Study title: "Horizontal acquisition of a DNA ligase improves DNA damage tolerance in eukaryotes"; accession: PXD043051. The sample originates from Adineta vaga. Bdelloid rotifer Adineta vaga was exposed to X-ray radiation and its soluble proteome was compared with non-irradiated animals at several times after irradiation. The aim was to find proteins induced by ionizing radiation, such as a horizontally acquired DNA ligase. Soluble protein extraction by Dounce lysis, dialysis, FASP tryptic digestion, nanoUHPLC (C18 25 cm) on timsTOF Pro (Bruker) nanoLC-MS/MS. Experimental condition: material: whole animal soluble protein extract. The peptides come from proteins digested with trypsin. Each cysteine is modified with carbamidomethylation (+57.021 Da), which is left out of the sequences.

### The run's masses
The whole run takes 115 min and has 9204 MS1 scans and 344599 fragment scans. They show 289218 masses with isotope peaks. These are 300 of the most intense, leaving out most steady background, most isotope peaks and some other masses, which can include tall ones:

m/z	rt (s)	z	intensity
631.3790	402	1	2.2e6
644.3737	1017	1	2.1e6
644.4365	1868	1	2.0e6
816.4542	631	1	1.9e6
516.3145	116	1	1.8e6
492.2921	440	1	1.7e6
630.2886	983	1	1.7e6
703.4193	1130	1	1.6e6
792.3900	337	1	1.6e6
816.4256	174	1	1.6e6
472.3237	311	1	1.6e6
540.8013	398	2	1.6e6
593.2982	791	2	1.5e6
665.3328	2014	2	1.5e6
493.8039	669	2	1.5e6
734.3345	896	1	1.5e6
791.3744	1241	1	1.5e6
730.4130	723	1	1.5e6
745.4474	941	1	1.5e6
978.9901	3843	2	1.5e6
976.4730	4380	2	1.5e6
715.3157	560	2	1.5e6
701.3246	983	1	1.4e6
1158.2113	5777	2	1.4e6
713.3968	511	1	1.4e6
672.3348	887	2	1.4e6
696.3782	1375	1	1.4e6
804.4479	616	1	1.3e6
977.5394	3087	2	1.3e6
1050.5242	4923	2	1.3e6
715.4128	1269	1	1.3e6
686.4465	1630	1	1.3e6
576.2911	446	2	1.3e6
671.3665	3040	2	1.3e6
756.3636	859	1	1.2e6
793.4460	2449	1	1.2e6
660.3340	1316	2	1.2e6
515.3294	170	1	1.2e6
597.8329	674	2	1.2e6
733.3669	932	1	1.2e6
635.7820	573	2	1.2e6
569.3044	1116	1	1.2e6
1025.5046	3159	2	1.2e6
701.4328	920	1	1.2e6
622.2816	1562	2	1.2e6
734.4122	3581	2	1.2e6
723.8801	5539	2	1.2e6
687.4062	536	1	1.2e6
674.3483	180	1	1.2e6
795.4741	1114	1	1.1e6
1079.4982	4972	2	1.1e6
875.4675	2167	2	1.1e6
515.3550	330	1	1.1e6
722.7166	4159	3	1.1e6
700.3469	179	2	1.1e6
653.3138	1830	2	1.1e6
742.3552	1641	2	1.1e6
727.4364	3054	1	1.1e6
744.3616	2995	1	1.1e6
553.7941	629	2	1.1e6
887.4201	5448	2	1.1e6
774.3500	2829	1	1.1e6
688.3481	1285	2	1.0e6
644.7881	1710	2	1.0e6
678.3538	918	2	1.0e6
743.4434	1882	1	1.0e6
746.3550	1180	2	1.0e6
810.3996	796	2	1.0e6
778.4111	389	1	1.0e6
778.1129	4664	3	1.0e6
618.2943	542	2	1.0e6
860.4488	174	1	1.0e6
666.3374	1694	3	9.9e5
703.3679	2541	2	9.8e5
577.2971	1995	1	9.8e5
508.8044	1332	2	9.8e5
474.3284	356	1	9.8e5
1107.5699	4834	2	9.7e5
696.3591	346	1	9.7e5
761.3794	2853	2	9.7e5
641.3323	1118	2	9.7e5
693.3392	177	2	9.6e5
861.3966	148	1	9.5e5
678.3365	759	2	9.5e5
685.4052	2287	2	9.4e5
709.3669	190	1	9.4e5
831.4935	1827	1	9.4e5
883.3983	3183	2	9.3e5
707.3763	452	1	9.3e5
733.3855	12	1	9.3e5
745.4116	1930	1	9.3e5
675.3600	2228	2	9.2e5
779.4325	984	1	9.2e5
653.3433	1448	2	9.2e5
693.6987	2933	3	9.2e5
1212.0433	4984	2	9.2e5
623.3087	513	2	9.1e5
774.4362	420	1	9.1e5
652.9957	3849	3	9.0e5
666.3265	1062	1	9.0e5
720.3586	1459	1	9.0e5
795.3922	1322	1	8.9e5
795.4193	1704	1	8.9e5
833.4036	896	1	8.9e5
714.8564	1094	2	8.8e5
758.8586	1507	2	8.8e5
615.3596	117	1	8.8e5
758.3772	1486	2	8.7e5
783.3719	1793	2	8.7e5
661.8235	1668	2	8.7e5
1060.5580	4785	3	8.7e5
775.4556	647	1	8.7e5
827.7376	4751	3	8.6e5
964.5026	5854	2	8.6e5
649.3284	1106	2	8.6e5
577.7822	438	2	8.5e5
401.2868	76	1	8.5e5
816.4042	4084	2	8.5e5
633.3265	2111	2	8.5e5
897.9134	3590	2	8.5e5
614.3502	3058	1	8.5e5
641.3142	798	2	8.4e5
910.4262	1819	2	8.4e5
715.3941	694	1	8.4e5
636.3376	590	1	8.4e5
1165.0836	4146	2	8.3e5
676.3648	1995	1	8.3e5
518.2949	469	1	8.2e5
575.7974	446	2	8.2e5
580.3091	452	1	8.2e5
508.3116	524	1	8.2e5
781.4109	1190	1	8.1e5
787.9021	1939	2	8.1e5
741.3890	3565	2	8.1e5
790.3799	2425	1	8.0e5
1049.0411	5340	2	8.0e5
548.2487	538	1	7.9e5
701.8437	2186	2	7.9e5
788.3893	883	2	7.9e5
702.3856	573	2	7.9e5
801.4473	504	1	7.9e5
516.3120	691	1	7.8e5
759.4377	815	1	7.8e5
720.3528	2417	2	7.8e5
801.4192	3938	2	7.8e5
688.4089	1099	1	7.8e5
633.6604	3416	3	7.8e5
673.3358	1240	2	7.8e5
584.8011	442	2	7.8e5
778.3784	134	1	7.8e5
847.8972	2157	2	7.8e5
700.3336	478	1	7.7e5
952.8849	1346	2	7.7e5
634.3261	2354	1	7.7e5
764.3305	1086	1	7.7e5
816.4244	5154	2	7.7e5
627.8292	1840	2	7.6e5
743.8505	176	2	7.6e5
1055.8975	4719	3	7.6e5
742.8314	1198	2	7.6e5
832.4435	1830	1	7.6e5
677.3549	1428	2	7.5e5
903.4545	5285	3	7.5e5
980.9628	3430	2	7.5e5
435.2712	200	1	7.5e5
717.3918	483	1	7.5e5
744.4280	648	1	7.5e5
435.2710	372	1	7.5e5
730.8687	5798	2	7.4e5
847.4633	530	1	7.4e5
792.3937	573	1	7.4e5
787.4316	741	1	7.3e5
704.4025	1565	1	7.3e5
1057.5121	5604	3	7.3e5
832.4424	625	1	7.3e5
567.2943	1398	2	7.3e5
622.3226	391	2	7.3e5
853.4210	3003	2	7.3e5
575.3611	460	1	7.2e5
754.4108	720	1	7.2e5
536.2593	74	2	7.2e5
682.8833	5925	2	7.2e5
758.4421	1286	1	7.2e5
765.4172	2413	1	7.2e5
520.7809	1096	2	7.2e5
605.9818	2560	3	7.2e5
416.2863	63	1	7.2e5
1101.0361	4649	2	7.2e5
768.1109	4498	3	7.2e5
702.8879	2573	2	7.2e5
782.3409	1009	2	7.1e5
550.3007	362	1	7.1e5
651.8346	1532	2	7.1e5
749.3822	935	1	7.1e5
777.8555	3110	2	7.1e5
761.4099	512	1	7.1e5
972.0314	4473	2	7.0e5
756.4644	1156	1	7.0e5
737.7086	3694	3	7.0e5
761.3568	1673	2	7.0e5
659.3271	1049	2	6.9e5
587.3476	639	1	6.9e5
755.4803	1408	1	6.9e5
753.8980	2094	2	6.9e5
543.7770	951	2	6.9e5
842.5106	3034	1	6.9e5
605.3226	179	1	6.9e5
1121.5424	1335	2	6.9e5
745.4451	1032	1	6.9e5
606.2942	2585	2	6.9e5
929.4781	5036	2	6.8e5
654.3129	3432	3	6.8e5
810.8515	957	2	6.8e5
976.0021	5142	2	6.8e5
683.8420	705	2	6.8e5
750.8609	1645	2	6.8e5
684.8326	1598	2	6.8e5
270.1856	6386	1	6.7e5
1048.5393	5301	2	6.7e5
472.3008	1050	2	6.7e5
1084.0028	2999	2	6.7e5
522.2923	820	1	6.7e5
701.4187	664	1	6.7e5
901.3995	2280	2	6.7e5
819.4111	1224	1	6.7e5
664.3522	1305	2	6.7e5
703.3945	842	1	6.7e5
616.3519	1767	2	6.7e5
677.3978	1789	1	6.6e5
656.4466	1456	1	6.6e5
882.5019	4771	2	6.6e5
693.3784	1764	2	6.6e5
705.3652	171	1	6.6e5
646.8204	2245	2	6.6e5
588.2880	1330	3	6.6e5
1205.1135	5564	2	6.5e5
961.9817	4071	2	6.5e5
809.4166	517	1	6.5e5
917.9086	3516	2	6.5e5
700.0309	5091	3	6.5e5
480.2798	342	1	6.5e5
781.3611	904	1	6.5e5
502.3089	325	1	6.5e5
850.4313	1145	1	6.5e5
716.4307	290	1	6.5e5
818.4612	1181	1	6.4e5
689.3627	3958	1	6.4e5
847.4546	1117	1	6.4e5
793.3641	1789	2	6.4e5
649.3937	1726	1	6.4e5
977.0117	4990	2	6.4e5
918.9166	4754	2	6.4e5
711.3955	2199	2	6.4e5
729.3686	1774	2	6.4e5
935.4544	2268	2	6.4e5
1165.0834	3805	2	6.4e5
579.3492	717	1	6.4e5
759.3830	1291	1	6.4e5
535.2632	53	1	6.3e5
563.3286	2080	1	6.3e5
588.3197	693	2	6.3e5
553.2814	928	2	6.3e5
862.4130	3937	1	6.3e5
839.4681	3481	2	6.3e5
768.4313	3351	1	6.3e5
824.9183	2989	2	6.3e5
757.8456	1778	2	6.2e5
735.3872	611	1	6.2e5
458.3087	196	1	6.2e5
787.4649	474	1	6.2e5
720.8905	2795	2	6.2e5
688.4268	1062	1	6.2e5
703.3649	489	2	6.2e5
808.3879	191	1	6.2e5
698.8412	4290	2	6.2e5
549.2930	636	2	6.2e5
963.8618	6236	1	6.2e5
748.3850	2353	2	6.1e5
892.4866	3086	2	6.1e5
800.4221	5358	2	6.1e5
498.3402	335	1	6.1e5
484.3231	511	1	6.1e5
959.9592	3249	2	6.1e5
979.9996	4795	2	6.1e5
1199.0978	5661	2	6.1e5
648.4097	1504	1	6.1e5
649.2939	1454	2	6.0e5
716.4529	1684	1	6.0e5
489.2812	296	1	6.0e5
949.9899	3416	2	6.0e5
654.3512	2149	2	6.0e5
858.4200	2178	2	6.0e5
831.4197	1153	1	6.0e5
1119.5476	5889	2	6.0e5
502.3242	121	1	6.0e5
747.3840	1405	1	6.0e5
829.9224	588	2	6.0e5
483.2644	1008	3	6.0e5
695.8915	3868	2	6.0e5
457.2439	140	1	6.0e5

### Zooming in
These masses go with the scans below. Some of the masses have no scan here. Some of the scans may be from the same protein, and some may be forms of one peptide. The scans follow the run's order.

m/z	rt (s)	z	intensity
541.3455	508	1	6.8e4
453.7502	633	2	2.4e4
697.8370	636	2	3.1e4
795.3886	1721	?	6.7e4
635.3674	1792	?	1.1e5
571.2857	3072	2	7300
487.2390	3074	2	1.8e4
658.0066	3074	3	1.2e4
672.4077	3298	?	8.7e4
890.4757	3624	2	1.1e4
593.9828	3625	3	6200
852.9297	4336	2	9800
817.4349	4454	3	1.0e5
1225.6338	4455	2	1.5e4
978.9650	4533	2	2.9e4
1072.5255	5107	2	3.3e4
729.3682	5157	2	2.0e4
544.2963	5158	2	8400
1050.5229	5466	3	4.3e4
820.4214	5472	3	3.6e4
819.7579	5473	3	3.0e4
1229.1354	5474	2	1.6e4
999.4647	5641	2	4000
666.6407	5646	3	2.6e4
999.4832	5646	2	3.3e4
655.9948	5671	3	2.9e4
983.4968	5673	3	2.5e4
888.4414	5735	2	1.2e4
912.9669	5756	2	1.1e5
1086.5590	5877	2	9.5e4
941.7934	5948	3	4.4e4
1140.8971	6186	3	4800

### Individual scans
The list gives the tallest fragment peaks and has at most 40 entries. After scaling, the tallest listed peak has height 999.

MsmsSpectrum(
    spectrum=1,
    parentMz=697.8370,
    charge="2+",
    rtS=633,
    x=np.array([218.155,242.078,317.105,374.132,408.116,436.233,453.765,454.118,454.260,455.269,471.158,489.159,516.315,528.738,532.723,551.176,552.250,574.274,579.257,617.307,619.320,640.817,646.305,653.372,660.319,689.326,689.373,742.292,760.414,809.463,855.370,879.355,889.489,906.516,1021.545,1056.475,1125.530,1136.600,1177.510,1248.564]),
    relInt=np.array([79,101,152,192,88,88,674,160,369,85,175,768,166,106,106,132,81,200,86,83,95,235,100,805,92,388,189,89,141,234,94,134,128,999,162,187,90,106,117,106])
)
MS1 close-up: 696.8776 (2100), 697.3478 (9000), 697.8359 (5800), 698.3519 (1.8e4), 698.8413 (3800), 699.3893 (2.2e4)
Fragment matches:
242.078: b3-H2O
374.132: b4
436.233: internal HNAL
453.765: y9++
489.159: b5
516.315: y5
532.723: b11++
653.372: y6
689.326: precursor-NH3++
742.292: b8
809.463: y8
879.355: b9
889.489: y9-NH3
906.516: y9
1021.545: y10
1177.510: b12
1248.564: b13
Likeliest peptide: DGSNDPGVHNALAK - 0.99

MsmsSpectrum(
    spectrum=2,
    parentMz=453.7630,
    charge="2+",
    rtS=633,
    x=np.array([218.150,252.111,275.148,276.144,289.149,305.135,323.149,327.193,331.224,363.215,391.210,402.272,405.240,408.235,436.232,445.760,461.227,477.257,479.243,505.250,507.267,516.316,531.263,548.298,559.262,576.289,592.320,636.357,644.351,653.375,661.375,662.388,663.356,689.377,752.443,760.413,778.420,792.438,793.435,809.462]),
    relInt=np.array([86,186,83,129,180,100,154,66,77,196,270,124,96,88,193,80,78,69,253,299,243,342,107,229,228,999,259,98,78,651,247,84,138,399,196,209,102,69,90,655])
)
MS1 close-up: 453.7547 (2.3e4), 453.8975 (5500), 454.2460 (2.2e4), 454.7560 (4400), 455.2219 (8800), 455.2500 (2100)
Compared with scan 1, the neutral mass is about 488.15 Da lighter. Shared peaks include scan 1's y5, y6 and y8. Shifted by that mass: scan 1's b9 to 391.210 (b4 here), b12 to 689.377 (b7 here), b13 to 760.413 (b8 here).
Fragment matches:
218.150: y2
252.111: internal HN
323.149: internal HNA
327.193: y6++
363.215: a4
391.210: b4
402.272: y4
405.240: y8++
436.232: internal HNAL
477.257: a5
505.250: b5
516.316: y5
548.298: a6
559.262: b6-NH3
576.289: b6
636.357: y6-NH3
653.375: y6
689.377: b7
752.443: y7
760.413: b8
792.438: y8-NH3
809.462: y8
Likeliest peptide: PGVHNALAK - 0.99

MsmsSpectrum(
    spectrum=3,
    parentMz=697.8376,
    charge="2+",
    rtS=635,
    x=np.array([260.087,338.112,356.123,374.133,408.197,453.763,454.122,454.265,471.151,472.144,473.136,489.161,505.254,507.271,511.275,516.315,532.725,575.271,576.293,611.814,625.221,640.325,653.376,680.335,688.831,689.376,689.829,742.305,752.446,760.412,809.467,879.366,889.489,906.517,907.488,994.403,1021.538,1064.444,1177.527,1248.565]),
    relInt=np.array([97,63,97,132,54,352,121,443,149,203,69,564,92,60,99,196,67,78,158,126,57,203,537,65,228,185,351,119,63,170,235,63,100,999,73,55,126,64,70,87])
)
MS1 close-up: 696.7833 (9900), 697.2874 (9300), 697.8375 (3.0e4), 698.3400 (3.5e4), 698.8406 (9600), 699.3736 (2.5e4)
The same precursor as scan 1 and at about the same time. Shared peaks include that scan's b12, b13, y5, y6, y8, y9, y9++ and y10.
Fragment matches:
260.087: b3
356.123: b4-H2O
374.133: b4
453.763: y9++
471.151: b5-H2O
489.161: b5
505.254: internal PGVHN
511.275: y10++
516.315: y5
532.725: b11++
576.293: internal PGVHNA
611.814: y12++
625.221: b7-H2O
640.325: y13++
653.376: y6
688.831: precursor-H2O++
742.305: b8
752.446: y7
809.467: y8
879.366: b9
889.489: y9-NH3
906.517: y9
1021.538: y10
1064.444: b11
1177.527: b12
1248.565: b13
Likeliest peptide: DGSNDPGVHNALAK - 0.99

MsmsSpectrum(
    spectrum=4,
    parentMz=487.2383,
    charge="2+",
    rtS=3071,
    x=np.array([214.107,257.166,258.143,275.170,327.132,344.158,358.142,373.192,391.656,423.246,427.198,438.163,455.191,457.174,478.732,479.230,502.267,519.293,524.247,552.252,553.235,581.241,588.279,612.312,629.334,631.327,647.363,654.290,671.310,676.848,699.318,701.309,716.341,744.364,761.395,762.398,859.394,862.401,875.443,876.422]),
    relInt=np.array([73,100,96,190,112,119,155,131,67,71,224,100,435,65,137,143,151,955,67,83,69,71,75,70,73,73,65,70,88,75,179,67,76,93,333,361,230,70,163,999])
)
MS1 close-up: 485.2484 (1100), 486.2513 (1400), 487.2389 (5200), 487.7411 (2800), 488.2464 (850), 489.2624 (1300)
Fragment matches:
258.143: y2-NH3
275.170: y2
327.132: b3
373.192: internal QPF
427.198: a4
438.163: b4-NH3
455.191: b4
478.732: precursor-NH3++
479.230: precursor-NH3++ M+1
502.267: y4-NH3
519.293: y4
524.247: a5
552.252: b5
647.363: y5
699.318: b6
744.364: y6-NH3
761.395: y6
859.394: y7-NH3
876.422: y7
Likeliest peptide: PDNQPFQK - 0.99

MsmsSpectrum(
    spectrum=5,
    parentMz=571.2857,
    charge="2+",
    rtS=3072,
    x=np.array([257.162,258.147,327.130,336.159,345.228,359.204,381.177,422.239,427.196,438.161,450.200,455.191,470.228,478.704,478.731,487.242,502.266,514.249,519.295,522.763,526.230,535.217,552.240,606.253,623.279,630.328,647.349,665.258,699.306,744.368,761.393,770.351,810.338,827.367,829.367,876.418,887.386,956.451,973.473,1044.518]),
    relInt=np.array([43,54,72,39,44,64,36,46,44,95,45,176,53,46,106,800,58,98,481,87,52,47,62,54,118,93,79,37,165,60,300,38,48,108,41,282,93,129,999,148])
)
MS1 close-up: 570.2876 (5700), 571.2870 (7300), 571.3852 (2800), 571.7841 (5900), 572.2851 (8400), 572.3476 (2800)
Relative to scan 4, the neutral mass is about 168.09 Da heavier. Recurring here: that scan's y4, y5, y6 and y7. Moved by the same mass: scan 4's b4 to 623.279 (b6 here).
Fragment matches:
257.162: y2-H2O
258.147: y2-NH3
327.130: internal PDN
381.177: b4
422.239: y3
455.191: internal PDNQ
478.731: y8-NH3++
487.242: y8++
502.266: y4-NH3
514.249: y9-NH3++
519.295: y4
522.763: y9++
552.240: internal PDNQP
606.253: b6-NH3
623.279: b6
630.328: y5-NH3
647.349: y5
699.306: internal PDNQPF
744.368: y6-NH3
761.393: y6
876.418: y7
956.451: y8-NH3
973.473: y8
1044.518: y9
Likeliest peptide: PAPDNQPFQK - 0.99

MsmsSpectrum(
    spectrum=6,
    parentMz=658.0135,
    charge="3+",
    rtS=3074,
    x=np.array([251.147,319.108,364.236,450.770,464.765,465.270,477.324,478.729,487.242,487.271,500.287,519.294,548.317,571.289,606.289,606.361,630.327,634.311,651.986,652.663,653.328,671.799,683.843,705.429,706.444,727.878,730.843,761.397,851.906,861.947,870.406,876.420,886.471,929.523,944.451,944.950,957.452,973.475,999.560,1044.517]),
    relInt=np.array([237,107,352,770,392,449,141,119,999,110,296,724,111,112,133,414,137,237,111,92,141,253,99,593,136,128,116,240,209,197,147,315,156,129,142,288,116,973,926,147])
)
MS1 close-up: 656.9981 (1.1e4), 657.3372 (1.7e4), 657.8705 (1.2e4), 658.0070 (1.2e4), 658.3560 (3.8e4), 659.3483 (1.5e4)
Relative to scan 5, this peptide measures about 830.46 Da heavier. The peaks in common include that scan's y4, y6, y7, y8, y8++ and y9.
Fragment matches:
251.147: b2
364.236: b3
464.765: b9++
465.270: b9++ M+1
477.324: b4
478.729: y8-NH3++
487.242: y8++
500.287: b10++
519.294: y4
571.289: y10++
606.361: b5
630.327: y5-NH3
634.311: y12++
683.843: y13++
705.429: b6
761.397: y6
876.420: y7
973.475: y8
999.560: b10
1044.517: y9
Likeliest peptide: LHIIEVGS[Dehydrated]PAPDNQPFQK - 0.85; else another sequence or form - 0.15

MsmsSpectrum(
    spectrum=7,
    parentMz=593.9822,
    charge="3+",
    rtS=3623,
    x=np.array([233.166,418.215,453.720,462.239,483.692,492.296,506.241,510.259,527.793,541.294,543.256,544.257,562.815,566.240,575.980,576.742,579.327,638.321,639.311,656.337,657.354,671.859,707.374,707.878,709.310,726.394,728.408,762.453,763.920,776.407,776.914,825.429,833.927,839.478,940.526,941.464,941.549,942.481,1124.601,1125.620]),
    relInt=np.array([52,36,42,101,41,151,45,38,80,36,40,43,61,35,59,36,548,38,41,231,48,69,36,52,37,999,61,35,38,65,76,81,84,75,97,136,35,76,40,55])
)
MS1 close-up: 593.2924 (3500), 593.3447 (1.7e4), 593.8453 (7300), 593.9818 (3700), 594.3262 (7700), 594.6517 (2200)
Fragment matches:
462.239: b9-H2O++
492.296: y4
510.259: b5-H2O
562.815: y10++
579.327: y5
638.321: b6-H2O
639.311: b6-NH3
656.337: b6
726.394: y6
776.407: y14++
776.914: y14++ M+1
825.429: y15-NH3++
833.927: y15++
839.478: y7
940.526: y8
941.464: b9
1124.601: y10
Likeliest peptide: LDGNKQPSTLFSFGVR[Methyl] - 0.85; else another sequence or form - 0.15

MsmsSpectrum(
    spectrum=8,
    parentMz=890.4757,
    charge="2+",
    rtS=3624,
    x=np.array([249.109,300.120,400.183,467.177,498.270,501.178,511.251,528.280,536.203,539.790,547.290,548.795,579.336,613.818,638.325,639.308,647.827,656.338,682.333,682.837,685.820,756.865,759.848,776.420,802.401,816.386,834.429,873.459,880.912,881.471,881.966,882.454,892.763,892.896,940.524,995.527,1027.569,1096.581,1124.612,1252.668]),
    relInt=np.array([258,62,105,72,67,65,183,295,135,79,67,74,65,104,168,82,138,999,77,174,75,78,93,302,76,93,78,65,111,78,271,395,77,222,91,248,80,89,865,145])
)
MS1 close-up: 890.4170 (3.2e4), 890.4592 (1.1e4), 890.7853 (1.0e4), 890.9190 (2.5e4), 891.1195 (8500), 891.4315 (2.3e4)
Fragment matches:
400.183: b4
511.251: b5-NH3
528.280: b5
638.325: b6-H2O
639.308: b6-NH3
656.338: b6
776.420: y14++
881.471: precursor-H2O++
881.966: precursor-NH3++
940.524: y8
1027.569: y9
1124.612: y10
1252.668: y11
Likeliest peptide: LDGNKQPSTLFSFGVR[Methyl] - 0.35; else another sequence or form - 0.65

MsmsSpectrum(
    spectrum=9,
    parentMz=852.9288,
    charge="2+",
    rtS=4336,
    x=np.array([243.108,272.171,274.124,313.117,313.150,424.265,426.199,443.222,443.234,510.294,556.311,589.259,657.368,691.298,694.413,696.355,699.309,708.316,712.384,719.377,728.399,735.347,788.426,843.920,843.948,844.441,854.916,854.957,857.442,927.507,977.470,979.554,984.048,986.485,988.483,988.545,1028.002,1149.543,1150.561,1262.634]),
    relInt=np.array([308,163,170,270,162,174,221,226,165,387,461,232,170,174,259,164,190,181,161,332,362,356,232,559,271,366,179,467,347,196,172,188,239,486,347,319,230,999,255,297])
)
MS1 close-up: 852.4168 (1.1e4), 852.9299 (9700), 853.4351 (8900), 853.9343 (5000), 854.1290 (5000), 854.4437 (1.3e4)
Fragment matches:
243.108: internal NQ
426.199: b4-NH3
443.222: b4
510.294: y4
556.311: b5
657.368: y5
719.377: b6
728.399: y6
843.920: precursor-H2O++
857.442: y7
977.470: b8
986.485: y8
1149.543: y9
1262.634: y10
Likeliest peptide: ISNQLYEEAFSIYK - 0.99

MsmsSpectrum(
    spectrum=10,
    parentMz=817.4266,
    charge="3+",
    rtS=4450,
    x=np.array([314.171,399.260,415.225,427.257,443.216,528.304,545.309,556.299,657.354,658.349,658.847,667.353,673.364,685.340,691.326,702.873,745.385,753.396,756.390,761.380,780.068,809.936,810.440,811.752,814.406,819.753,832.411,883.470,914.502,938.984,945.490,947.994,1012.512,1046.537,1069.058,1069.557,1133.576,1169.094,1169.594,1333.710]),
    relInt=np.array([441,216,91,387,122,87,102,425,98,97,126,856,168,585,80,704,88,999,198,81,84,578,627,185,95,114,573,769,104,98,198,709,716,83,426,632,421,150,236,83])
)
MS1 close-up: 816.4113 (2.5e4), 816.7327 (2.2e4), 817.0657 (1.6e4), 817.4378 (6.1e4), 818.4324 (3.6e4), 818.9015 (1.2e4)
Fragment matches: -
Likeliest peptide: no reliable match

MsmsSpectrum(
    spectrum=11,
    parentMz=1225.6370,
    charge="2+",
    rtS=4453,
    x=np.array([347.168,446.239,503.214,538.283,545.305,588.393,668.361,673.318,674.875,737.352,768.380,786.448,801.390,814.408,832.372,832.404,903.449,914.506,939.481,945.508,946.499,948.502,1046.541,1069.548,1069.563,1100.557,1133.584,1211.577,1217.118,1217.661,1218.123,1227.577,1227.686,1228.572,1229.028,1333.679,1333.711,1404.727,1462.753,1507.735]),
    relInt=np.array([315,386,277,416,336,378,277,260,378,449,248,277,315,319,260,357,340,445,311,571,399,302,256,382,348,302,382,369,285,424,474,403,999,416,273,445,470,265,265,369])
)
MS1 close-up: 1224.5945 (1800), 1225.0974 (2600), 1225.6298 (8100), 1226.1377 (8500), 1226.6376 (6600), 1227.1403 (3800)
Fragment matches: -
Likeliest peptide: not identified

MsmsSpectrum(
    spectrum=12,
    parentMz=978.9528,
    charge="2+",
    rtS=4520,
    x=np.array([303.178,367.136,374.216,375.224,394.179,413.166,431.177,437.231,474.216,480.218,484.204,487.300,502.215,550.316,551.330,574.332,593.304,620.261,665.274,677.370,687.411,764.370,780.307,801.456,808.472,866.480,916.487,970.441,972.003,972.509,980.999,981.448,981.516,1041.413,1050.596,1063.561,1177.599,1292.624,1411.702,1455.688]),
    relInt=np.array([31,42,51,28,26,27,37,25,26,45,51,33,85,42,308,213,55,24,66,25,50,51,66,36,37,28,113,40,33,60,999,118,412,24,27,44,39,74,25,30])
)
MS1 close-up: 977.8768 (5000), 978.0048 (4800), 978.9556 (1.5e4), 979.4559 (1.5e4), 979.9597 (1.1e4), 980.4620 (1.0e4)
Fragment matches:
303.178: y2
374.216: y3
413.166: b4-H2O
431.177: b4
484.204: b5-H2O
487.300: y4
502.215: b5
574.332: y5
665.274: b6
687.411: y6
780.307: b7
801.456: y7
916.487: y8
970.441: precursor-NH3++
1041.413: b9
1063.561: y9
1177.599: y10
1292.624: y11
1455.688: y12
Likeliest peptide: S[Formyl]SIDAYDNFDNISLAQR - 0.35; else SS[Formyl]IDAYDNFDNISLAQR - 0.35; else [Formyl]-SSIDAYDNFDNISLAQR - 0.10
These differ only in where the modification sits.

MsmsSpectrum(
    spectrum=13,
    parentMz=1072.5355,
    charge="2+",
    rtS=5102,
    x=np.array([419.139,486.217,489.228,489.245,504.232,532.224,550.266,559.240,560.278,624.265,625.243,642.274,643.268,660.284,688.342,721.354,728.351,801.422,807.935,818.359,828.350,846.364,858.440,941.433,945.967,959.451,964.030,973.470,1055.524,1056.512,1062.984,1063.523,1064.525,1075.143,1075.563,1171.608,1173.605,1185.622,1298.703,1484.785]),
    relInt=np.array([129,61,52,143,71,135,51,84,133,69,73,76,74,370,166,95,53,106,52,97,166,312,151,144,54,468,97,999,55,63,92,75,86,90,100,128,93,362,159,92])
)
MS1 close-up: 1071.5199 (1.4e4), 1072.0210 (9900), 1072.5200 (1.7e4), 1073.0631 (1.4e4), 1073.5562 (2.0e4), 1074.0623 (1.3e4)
Fragment matches:
419.139: b4
489.245: y4
504.232: a5
532.224: b5
560.278: y5
642.274: b6-H2O
660.284: b6
688.342: y6
801.422: y7
828.350: b7-H2O
846.364: b7
858.440: y8
941.433: b8-H2O
959.451: b8
973.470: y9
1063.523: precursor-H2O++
1171.608: b10
1185.622: y11
1298.703: y12
1484.785: y13
Likeliest peptide: TDDSLQWLLVN[Deamidated]GIQAQEGR - 0.99

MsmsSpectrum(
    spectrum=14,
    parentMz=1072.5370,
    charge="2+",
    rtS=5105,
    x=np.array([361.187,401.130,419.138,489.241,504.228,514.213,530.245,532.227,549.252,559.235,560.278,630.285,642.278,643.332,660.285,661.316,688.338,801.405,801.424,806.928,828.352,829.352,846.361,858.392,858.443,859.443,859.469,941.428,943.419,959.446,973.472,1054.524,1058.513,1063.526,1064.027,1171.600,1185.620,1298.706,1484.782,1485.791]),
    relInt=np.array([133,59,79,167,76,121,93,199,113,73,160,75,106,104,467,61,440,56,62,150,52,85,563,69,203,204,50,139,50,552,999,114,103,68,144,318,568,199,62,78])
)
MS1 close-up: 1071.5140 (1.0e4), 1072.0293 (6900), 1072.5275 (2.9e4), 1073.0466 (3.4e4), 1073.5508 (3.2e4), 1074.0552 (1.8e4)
The same precursor as scan 13 and at about the same time. Recurring here: scan 13's y5, y6, y7, y8, y9, y11, y12 and y13.
Fragment matches:
361.187: y3
401.130: b4-H2O
419.138: b4
489.241: y4
504.228: a5
514.213: b5-H2O
532.227: b5
560.278: y5
642.278: b6-H2O
660.285: b6
688.338: y6
801.424: y7
806.928: y14++
828.352: b7-H2O
846.361: b7
858.443: y8
859.443: y8 M+1
941.428: b8-H2O
959.446: b8
973.472: y9
1054.524: b9-H2O
1063.526: precursor-H2O++
1064.027: precursor-NH3++
1171.600: b10
1185.620: y11
1298.706: y12
1484.782: y13
1485.791: y13 M+1
Likeliest peptide: TDDSLQWLLVN[Deamidated]GIQAQEGR - 0.99

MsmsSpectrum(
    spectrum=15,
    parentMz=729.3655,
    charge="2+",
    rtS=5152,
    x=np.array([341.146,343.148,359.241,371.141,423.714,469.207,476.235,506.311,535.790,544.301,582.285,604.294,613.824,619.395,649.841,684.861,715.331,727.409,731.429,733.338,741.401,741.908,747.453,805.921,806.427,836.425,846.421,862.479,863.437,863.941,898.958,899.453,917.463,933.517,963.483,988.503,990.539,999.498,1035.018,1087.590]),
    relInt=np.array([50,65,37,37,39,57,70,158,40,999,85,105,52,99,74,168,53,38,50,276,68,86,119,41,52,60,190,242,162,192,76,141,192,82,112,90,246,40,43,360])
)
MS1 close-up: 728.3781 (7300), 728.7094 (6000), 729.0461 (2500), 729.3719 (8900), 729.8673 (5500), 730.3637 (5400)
Fragment matches:
341.146: internal PGAD
343.148: a3
359.241: y3
371.141: b3
469.207: internal PGADQ
506.311: y4
535.790: y10-NH3++
544.301: y10++
619.395: y5
747.453: y6
862.479: y7
933.517: y8
990.539: y9
1087.590: y10
Likeliest peptide: CN[Ammonia-loss]LPGADQLFLAR - 0.75; else another sequence or form - 0.25

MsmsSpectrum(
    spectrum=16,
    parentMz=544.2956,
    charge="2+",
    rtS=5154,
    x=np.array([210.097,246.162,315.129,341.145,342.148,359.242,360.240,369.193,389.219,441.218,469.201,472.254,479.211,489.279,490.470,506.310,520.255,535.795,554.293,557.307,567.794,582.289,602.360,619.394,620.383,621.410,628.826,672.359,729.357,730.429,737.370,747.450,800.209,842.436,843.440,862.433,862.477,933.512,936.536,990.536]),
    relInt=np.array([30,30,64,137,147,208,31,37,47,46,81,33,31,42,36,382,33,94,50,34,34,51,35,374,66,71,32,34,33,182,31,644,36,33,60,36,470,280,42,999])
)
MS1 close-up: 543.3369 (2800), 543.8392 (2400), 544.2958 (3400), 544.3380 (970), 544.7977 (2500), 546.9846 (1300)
Fragment matches:
315.129: internal ADQ
341.145: b4
359.242: y3
389.219: internal QLF
469.201: b5
489.279: y4-NH3
506.310: y4
554.293: a6
582.289: b6
602.360: y5-NH3
619.394: y5
729.357: b7
730.429: y6-NH3
747.450: y6
842.436: b8
862.477: y7
933.512: y8
990.536: y9
Likeliest peptide: PGADQLFLAR - 0.99

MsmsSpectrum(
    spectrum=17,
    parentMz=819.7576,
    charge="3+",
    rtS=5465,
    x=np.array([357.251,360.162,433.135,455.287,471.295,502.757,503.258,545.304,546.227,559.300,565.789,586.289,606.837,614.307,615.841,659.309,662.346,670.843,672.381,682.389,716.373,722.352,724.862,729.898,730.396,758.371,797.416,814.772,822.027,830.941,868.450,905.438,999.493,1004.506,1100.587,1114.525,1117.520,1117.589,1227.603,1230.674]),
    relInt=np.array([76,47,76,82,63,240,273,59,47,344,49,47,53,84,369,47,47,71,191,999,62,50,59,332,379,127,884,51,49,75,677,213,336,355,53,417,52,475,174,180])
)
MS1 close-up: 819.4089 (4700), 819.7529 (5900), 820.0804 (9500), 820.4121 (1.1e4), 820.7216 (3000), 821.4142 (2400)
Fragment matches:
357.251: y3
360.162: internal IDM
455.287: internal IIID
471.295: y4
502.757: b9++
503.258: b9++ M+1
559.300: b10++
586.289: b5
606.837: b11-H2O++
614.307: y11++
615.841: b11++
670.843: y12++
672.381: b12++
682.389: y6
729.898: b13++
730.396: b13++ M+1
758.371: b7
797.416: y7
830.941: b15++
868.450: y8
905.438: b8
999.493: y9
1004.506: b9
1100.587: y20++
1114.525: y10
1117.589: b10
1227.603: y11
1230.674: b11
Likeliest peptide: EKVNDTAFVIIIDMADPNNPIK - 0.99

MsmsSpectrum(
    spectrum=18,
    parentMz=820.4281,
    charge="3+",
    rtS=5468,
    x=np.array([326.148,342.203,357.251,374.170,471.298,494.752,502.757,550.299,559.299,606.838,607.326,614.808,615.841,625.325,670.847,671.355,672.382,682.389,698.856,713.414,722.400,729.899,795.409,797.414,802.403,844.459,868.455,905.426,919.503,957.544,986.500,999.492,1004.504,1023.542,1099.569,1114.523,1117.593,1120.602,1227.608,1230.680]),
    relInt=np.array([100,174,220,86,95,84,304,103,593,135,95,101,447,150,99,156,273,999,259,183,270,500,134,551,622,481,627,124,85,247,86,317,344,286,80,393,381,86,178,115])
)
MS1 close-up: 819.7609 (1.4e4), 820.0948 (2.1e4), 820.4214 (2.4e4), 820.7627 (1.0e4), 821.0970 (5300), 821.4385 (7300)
Fragment matches:
326.148: internal NNP
342.203: internal IID
357.251: y3
471.298: y4
502.757: b9++
550.299: b10-H2O++
559.299: b10++
606.838: b11-H2O++
607.326: b11-NH3++
615.841: b11++
672.382: b12++
729.899: b13++
795.409: b14++
905.426: b8
986.500: b9-H2O
1004.504: b9
1099.569: b10-H2O
1117.593: b10
1230.680: b11
Likeliest peptide: EKVNDTAFVIIIDMADVNNPIK - 0.90

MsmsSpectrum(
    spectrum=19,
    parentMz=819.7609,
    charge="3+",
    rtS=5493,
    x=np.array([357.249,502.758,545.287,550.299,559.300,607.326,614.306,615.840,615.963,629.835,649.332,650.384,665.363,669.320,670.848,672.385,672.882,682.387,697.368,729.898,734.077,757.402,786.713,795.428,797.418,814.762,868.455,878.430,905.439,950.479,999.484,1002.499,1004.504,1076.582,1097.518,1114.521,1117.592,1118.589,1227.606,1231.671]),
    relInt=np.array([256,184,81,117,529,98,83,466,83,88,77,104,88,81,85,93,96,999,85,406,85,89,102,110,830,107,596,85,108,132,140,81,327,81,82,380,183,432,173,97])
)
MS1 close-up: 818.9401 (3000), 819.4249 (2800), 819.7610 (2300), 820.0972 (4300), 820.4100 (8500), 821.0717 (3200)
The same precursor as scan 17 and at about the same time. The peaks in common include scan 17's y3, y6, y7, y8, y10, y11, y11++ and y12++.
Fragment matches:
357.249: y3
502.758: b9++
550.299: b10-H2O++
559.300: b10++
607.326: b11-NH3++
614.306: y11++
615.840: b11++
665.363: y6-NH3
669.320: b6-H2O
670.848: y12++
672.385: b12++
672.882: b12++ M+1
682.387: y6
729.898: b13++
797.418: y7
868.455: y8
905.439: b8
1004.504: b9
1114.521: y10
1117.592: b10
1227.606: y11
Likeliest peptide: EKVNDTAFVIIIDMADPNNPIK - 0.90

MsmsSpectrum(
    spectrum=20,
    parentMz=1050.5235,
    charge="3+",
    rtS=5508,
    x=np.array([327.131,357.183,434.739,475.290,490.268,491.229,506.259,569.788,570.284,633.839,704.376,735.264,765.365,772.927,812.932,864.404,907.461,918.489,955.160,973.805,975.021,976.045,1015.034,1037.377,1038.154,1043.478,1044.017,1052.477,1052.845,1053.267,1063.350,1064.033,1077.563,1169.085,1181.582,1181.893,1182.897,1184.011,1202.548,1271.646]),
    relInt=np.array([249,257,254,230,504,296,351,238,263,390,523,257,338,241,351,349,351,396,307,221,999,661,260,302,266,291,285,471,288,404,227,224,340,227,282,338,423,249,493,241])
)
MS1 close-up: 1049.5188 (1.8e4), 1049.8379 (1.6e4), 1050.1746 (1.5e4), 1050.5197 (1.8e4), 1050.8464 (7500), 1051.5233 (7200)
Fragment matches:
569.788: b9++
570.284: b9++ M+1
704.376: b12++
765.365: y14++
975.021: b17++
Likeliest peptide: FQEHLQLQNVGINVTNIGFSSLTMESDK - 0.60; else another sequence or form - 0.40

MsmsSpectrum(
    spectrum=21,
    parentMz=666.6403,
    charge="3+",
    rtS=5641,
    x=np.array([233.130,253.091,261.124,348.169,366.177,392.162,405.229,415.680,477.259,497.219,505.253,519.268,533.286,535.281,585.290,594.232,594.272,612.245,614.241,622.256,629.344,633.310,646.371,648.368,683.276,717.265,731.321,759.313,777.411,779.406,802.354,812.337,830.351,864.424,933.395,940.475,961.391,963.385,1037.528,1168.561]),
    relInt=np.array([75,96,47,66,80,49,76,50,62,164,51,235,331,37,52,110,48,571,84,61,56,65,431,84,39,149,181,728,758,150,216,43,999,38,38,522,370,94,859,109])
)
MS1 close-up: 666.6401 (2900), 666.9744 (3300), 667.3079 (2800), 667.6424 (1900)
Fragment matches:
233.130: internal PY-CO
253.091: b2
261.124: internal PY
348.169: b3-H2O
366.177: b3
392.162: internal MPY
405.229: y3
415.680: b7++
497.219: b4
519.268: y8++
533.286: y4
594.232: b5-H2O
612.245: b5
629.344: y5-NH3
633.310: internal PYMIQ
646.371: y5
731.321: a6
759.313: b6
777.411: y6
802.354: a7
812.337: b7-H2O
830.351: b7
933.395: a8
940.475: y7
961.391: b8
1037.528: y8
1168.561: y9
Likeliest peptide: HDIMDFAMPYMIQVMR - 0.99

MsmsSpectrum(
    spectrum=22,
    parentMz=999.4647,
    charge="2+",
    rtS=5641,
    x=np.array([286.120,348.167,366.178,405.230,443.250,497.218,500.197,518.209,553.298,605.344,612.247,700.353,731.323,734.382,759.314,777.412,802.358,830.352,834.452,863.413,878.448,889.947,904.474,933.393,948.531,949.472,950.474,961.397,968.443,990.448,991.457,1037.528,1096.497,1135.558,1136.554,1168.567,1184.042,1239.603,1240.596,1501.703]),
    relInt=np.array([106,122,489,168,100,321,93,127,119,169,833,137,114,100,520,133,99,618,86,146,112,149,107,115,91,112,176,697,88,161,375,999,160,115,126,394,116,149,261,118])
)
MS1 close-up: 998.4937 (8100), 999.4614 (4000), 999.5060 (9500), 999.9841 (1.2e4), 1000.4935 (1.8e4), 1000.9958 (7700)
The same neutral mass as scan 21, at another charge and at about the same time. Shared peaks include scan 21's b5, b6, b7, b8, y3, y6, y8 and y9.
Fragment matches:
348.167: b3-H2O
366.178: b3
405.230: y3
497.218: b4
612.247: b5
731.323: a6
759.314: b6
777.412: y6
802.358: a7
830.352: b7
933.393: a8
961.397: b8
990.448: precursor-H2O++
1037.528: y8
1168.567: y9
1239.603: y10
1501.703: y12
Likeliest peptide: HDIMDFAMPYMIQVMR - 0.99
Probably mixed in: VTIEGAEYWDSAASLMVR, charge 2, m/z 999.49; its peaks: b4 443.250, y5 605.344, b7 700.353, y8 834.452, b8 863.413, y9 949.472, y10 1135.558

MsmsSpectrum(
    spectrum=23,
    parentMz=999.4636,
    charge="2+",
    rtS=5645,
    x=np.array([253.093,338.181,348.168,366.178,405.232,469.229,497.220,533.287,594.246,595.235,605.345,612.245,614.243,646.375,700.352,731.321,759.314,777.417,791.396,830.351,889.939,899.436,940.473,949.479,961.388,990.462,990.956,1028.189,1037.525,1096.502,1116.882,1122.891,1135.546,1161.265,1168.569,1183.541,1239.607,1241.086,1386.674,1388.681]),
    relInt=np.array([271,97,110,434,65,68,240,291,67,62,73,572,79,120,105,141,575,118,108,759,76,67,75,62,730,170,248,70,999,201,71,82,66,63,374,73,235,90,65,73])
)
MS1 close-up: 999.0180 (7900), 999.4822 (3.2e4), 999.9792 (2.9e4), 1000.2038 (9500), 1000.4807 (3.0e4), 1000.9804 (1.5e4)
Same precursor as scan 22 and at about the same time. The peaks in common include scan 22's b6, b7, b8, y3, y6, y8, y9 and y10.
Fragment matches:
253.093: b2
338.181: a3
348.168: b3-H2O
366.178: b3
405.232: y3
497.220: b4
533.287: y4
612.245: b5
646.375: y5
731.321: a6
759.314: b6
777.417: y6
830.351: b7
940.473: y7
961.388: b8
990.462: precursor-H2O++
990.956: precursor-NH3++
1037.525: y8
1168.569: y9
1239.607: y10
1386.674: y11
Likeliest peptide: HDIMDFAMPYMIQVMR - 0.99

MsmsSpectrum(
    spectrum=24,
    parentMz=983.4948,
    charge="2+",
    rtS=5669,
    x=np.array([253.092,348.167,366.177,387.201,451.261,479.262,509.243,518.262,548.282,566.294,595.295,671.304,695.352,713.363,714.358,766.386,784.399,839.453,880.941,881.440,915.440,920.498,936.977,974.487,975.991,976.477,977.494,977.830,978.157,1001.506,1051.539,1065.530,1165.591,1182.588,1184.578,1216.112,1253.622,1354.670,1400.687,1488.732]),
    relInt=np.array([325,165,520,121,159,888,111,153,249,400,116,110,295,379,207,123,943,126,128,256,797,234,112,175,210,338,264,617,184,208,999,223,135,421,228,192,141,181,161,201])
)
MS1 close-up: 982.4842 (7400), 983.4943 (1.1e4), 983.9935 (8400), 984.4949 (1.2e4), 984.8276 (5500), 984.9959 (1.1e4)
Fragment matches:
253.092: b2
348.167: b3-H2O
366.177: b3
479.262: b4
548.282: b5-H2O
566.294: b5
695.352: b6-H2O
713.363: b6
766.386: b7-H2O
784.399: b7
915.440: b8
974.487: precursor-H2O++
1051.539: y8
1182.588: y9
1253.622: y10
1400.687: y11
Likeliest peptide: HDIISFAMPYMIQIMR - 0.90

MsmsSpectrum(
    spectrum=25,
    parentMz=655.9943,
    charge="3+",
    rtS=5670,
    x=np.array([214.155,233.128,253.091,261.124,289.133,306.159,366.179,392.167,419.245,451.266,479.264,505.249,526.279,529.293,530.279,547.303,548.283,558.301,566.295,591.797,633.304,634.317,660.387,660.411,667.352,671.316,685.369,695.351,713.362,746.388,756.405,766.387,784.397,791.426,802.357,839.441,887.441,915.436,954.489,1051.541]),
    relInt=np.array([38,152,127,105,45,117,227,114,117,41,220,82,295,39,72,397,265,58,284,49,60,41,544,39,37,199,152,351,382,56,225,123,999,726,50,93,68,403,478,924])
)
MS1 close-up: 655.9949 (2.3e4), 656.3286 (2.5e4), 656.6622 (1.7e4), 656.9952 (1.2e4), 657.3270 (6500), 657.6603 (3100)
Same neutral mass as scan 24, in a different charge state and at about the same time. The peaks in common include scan 24's b2, b3, b4, b5, b6, b7, b8 and y8.
Fragment matches:
233.128: internal PY-CO
253.091: b2
261.124: internal PY
289.133: y2-NH3
306.159: y2
366.179: b3
392.167: internal MPY
419.245: y3
451.266: a4
479.264: b4
505.249: internal PYMI
526.279: y8++
529.293: y4-H2O
530.279: y4-NH3
547.303: y4
548.283: b5-H2O
566.295: b5
591.797: y9++
633.304: internal PYMIQ
660.387: y5
685.369: a6
695.351: b6-H2O
713.362: b6
746.388: internal PYMIQI
756.405: a7
766.387: b7-H2O
784.397: b7
791.426: y6
887.441: b15-H2O++
915.436: b8
954.489: y7
1051.541: y8
Likeliest peptide: HDIISFAMPYMIQIMR - 0.99

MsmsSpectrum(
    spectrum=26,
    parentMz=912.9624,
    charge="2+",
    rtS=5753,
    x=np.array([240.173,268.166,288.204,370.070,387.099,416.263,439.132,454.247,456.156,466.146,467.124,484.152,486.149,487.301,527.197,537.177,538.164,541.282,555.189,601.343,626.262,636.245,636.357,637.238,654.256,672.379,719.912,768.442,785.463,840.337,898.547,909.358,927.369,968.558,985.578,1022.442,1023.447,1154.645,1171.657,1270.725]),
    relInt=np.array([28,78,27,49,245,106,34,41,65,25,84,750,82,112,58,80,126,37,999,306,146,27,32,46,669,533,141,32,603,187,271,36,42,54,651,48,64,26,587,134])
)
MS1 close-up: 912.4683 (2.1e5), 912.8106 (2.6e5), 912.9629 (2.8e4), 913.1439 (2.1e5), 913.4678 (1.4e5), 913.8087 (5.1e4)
Fragment matches:
268.166: internal PAV
288.204: y2
370.070: b3-NH3
387.099: b3
416.263: y3
454.247: internal PAVW
456.156: a4
466.146: b4-H2O
467.124: b4-NH3
484.152: b4
487.301: y4
527.197: a5
537.177: b5-H2O
538.164: b5-NH3
541.282: internal PAVWS
555.189: b5
601.343: y5
626.262: a6
636.245: b6-H2O
637.238: b6-NH3
654.256: b6
672.379: y6
719.912: y13++
768.442: y7-NH3
785.463: y7
840.337: b7
898.547: y8
909.358: b8-H2O
927.369: b8
968.558: y9-NH3
985.578: y9
1022.442: b9-H2O
1154.645: y10-NH3
1171.657: y10
1270.725: y11
Likeliest peptide: CN[Ammonia-loss]EPAVWSILANAQIR - 0.75; else another sequence or form - 0.25

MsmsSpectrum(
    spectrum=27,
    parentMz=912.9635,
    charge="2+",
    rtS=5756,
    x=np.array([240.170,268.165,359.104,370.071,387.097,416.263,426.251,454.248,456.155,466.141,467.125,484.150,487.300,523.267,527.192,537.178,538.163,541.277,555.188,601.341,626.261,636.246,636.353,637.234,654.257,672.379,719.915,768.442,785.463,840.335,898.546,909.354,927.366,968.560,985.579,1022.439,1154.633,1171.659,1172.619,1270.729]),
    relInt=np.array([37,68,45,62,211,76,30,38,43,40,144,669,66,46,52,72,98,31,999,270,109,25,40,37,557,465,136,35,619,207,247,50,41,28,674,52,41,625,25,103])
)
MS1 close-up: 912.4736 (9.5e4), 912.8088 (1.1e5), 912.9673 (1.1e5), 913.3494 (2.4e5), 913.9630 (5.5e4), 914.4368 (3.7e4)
Fragment matches:
268.165: internal PAV
359.104: a3
370.071: b3-NH3
387.097: b3
416.263: y3
454.248: internal PAVW
456.155: a4
466.141: b4-H2O
467.125: b4-NH3
484.150: b4
487.300: y4
527.192: a5
537.178: b5-H2O
538.163: b5-NH3
541.277: internal PAVWS
555.188: b5
601.341: y5
626.261: a6
636.246: b6-H2O
637.234: b6-NH3
654.257: b6
672.379: y6
719.915: y13++
768.442: y7-NH3
785.463: y7
840.335: b7
898.546: y8
909.354: b8-H2O
927.366: b8
968.560: y9-NH3
985.579: y9
1022.439: b9-H2O
1154.633: y10-NH3
1171.659: y10
1270.729: y11
Likeliest peptide: CN[Ammonia-loss]EPAVWSILANAQIR - 0.75; else another sequence or form - 0.25

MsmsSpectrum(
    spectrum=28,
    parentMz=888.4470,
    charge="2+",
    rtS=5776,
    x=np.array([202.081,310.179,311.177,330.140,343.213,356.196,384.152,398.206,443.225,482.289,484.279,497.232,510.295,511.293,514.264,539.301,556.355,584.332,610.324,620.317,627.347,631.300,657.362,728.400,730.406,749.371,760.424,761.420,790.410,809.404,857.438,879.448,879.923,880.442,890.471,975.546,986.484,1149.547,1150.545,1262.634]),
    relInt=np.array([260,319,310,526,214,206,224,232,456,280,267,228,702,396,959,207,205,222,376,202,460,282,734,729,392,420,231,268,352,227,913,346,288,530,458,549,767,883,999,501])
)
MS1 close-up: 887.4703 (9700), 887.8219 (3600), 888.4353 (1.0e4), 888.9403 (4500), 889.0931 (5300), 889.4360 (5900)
Against scan 9, the neutral mass is about 71.04 Da heavier. Recurring here: scan 9's y4, y5, y6, y7, y8, y9 and y10. Shifted by that mass: scan 9's b4 to 514.264 (b5 here), b5 to 627.347 (b6 here), b6 to 790.410 (b7 here).
Fragment matches:
202.081: internal SN
310.179: y2
330.140: internal SNQ
356.196: internal NQL
443.225: internal ISNQ
497.232: b5-NH3
510.295: y4
514.264: b5
610.324: b6-NH3
627.347: b6
657.362: y5
728.400: y6
790.410: b7
857.438: y7
879.448: precursor-H2O++
986.484: y8
1149.547: y9
1150.545: y9 M+1
1262.634: y10
Likeliest peptide: AISNQLYEEAFSIYK - 0.99

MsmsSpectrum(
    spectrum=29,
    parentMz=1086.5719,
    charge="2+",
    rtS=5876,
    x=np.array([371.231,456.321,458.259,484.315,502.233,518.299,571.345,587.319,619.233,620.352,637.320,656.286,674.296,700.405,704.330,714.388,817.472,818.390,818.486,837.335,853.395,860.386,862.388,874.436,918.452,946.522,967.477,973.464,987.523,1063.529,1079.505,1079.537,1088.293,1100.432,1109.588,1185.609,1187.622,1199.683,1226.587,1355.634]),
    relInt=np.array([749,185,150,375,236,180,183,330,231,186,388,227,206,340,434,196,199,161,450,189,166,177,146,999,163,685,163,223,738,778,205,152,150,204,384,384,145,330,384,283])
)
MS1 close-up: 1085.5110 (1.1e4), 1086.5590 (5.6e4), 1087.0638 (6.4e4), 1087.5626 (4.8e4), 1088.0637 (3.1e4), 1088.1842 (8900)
Fragment matches:
656.286: b6-H2O
674.296: b6
704.330: y6
860.386: b7
874.436: y8
973.464: b8
987.523: y9
1185.609: b10
1199.683: y11
Likeliest peptide: TDESLQWLLVIGIQAQDSR - 0.90

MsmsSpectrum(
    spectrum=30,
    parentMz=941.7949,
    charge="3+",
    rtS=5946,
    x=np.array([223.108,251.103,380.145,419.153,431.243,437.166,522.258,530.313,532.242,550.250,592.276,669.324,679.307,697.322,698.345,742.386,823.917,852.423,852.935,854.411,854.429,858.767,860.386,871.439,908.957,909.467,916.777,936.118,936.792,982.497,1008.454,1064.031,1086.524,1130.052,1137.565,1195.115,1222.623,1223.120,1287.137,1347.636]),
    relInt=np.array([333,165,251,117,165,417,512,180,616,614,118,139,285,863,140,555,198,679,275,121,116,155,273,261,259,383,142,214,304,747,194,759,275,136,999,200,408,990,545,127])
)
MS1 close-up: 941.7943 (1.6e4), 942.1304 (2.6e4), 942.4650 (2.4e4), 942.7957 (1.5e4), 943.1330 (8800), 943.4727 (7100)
Fragment matches:
223.108: a2
251.103: b2
380.145: b3
419.153: b4-H2O
431.243: y3
437.166: b4
522.258: a5
530.313: y4
532.242: b5-H2O
550.250: b5
669.324: a6
679.307: b6-H2O
697.322: b6
742.386: y6
823.917: y14++
852.423: y15++
854.411: y7-NH3
860.386: b7
871.439: y7
908.957: y16++
909.467: y16++ M+1
936.118: precursor-NH3+++
982.497: y17++
1064.031: y18++
1086.524: y9
1137.565: y19++
1222.623: y21++
1223.120: y21++ M+1
1287.137: y22++
1347.636: y11
Likeliest peptide: SYEGLFYFLGSIVNFSQEPDVHFK - 0.99

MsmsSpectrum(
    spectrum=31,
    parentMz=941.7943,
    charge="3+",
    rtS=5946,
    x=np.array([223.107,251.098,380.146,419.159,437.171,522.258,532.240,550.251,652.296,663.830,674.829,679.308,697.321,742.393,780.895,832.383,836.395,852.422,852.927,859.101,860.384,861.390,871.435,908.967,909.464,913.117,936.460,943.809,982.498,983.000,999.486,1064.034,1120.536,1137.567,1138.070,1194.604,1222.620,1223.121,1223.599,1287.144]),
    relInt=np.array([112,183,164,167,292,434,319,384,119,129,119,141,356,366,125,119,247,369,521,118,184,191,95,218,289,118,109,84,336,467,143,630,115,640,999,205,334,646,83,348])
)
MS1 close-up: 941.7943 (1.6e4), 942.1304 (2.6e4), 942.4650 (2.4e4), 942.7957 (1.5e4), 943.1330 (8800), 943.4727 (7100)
Same precursor as scan 30 and at about the same time. Shared peaks include scan 30's y7, y15++, y16++, y17++, y18++, y19++, y21++ and y22++.
Fragment matches:
223.107: a2
380.146: b3
419.159: b4-H2O
437.171: b4
522.258: a5
532.240: b5-H2O
550.251: b5
679.308: b6-H2O
697.321: b6
742.393: y6
832.383: a7
852.422: y15++
852.927: y15++ M+1
860.384: b7
861.390: b7 M+1
871.435: y7
908.967: y16++
909.464: y16++ M+1
982.498: y17++
983.000: y17++ M+1
999.486: y8
1064.034: y18++
1120.536: b9
1137.567: y19++
1138.070: y19++ M+1
1222.620: y21++
1223.121: y21++ M+1
1287.144: y22++
Likeliest peptide: SYEGLFYFLGSIVNFSQEPDVHFK - 0.90

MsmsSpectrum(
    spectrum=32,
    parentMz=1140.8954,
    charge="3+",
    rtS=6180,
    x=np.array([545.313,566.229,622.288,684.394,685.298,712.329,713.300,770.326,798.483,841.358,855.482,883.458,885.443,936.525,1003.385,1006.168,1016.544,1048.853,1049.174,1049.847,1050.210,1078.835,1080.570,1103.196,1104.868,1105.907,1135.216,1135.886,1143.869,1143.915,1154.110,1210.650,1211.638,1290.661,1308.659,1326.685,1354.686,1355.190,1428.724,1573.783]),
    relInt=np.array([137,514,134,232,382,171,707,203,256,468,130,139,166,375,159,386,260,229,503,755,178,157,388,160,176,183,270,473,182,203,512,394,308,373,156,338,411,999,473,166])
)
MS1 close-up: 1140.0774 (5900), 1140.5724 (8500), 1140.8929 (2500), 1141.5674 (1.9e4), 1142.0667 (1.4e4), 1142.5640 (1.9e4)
Fragment matches:
566.229: b4
684.394: y11++
713.300: b5
770.326: b6
841.358: b7
936.525: y15++
1016.544: y16++
1080.570: y17++
1103.196: y26+++
1135.216: precursor-NH3+++
1154.110: y18++
1210.650: y19++
1290.661: y20++
1354.686: y22++
1355.190: y22++ M+1
Likeliest peptide: LYECFGACLFQCYDLLRPDVILELAWR - 0.90

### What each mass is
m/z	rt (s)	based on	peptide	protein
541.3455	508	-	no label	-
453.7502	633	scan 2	PGVHNALAK	a variant or close relative of Clathrin heavy chain (A0A818KBX3)
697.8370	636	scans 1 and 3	DGSNDPGVHNALAK	a variant or close relative of Clathrin heavy chain (A0A818KBX3)
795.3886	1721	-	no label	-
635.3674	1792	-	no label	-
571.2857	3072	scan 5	PAPDNQPFQK	a variant or close relative of Clathrin heavy chain (A0A818KBX3)
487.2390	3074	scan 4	PDNQPFQK	a variant or close relative of Clathrin heavy chain (A0A818KBX3)
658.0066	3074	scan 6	LHIIEVGS[Dehydrated]PAPDNQPFQK	a variant or close relative of Clathrin heavy chain (A0A818KBX3)
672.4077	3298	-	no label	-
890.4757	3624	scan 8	LDGNKQPSTLFSFGVR[Methyl] (only a guess)	a variant or close relative of Clathrin heavy chain (A0A818KBX3), if the peptide is right
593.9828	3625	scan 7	LDGNKQPSTLFSFGVR[Methyl]	a variant or close relative of Clathrin heavy chain (A0A818KBX3)
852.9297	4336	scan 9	ISNQLYEEAFSIYK	a variant or close relative of Clathrin heavy chain (A0A818KBX3)
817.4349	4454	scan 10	no label	-
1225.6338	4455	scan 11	no label	-
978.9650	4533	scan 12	S[Formyl]SIDAYDNFDNISLAQR (site uncertain)	a variant or close relative of Clathrin heavy chain (A0A818KBX3)
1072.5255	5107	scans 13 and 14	TDDSLQWLLVN[Deamidated]GIQAQEGR	a variant or close relative of Clathrin heavy chain (A0A818KBX3)
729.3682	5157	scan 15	CN[Ammonia-loss]LPGADQLFLAR (uncertain)	a variant or close relative of Clathrin heavy chain (A0A818KBX3), if the peptide is right
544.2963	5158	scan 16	PGADQLFLAR	a variant or close relative of Clathrin heavy chain (A0A818KBX3)
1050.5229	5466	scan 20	FQEHLQLQNVGINVTNIGFSSLTMESDK (uncertain)	Clathrin heavy chain (A0A818KBX3), if the peptide is right
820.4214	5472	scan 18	EKVNDTAFVIIIDMADVNNPIK	a variant or close relative of Clathrin heavy chain (A0A818KBX3)
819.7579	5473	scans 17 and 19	EKVNDTAFVIIIDMADPNNPIK	Clathrin heavy chain (A0A818KBX3)
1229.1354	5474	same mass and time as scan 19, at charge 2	EKVNDTAFVIIIDMADPNNPIK	Clathrin heavy chain (A0A818KBX3)
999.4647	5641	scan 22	HDIMDFAMPYMIQVMR	a variant or close relative of Clathrin heavy chain (A0A818KBX3)
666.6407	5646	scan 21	HDIMDFAMPYMIQVMR	a variant or close relative of Clathrin heavy chain (A0A818KBX3)
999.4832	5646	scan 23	HDIMDFAMPYMIQVMR	a variant or close relative of Clathrin heavy chain (A0A818KBX3)
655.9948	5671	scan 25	HDIISFAMPYMIQIMR	a variant or close relative of Clathrin heavy chain (A0A818KBX3)
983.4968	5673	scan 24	HDIISFAMPYMIQIMR	a variant or close relative of Clathrin heavy chain (A0A818KBX3)
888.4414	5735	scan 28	AISNQLYEEAFSIYK	a variant or close relative of Clathrin heavy chain (A0A818KBX3)
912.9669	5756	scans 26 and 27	CN[Ammonia-loss]EPAVWSILANAQIR (uncertain)	a variant or close relative of Clathrin heavy chain (A0A818KBX3), if the peptide is right
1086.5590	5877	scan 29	TDESLQWLLVIGIQAQDSR	a variant or close relative of Clathrin heavy chain (A0A818KBX3)
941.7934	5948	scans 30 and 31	SYEGLFYFLGSIVNFSQEPDVHFK	a variant or close relative of Clathrin heavy chain (A0A818KBX3)
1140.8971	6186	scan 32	LYECFGACLFQCYDLLRPDVILELAWR	a variant or close relative of Clathrin heavy chain (A0A818KBX3)

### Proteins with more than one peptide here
- Scans 1, 2, 3, 4, 5, 6, 7, 9, 12, 13, 14, 16, 17, 18, 19, 21, 22, 23, 24, 25, 28, 29, 30, 31 and 32: 18 peptides of Clathrin heavy chain (IZO911_LOCUS37828, A0A818KBX3, Adineta steineri) or of its close relatives. Scans 8, 15, 20, 26 and 27 may belong here too.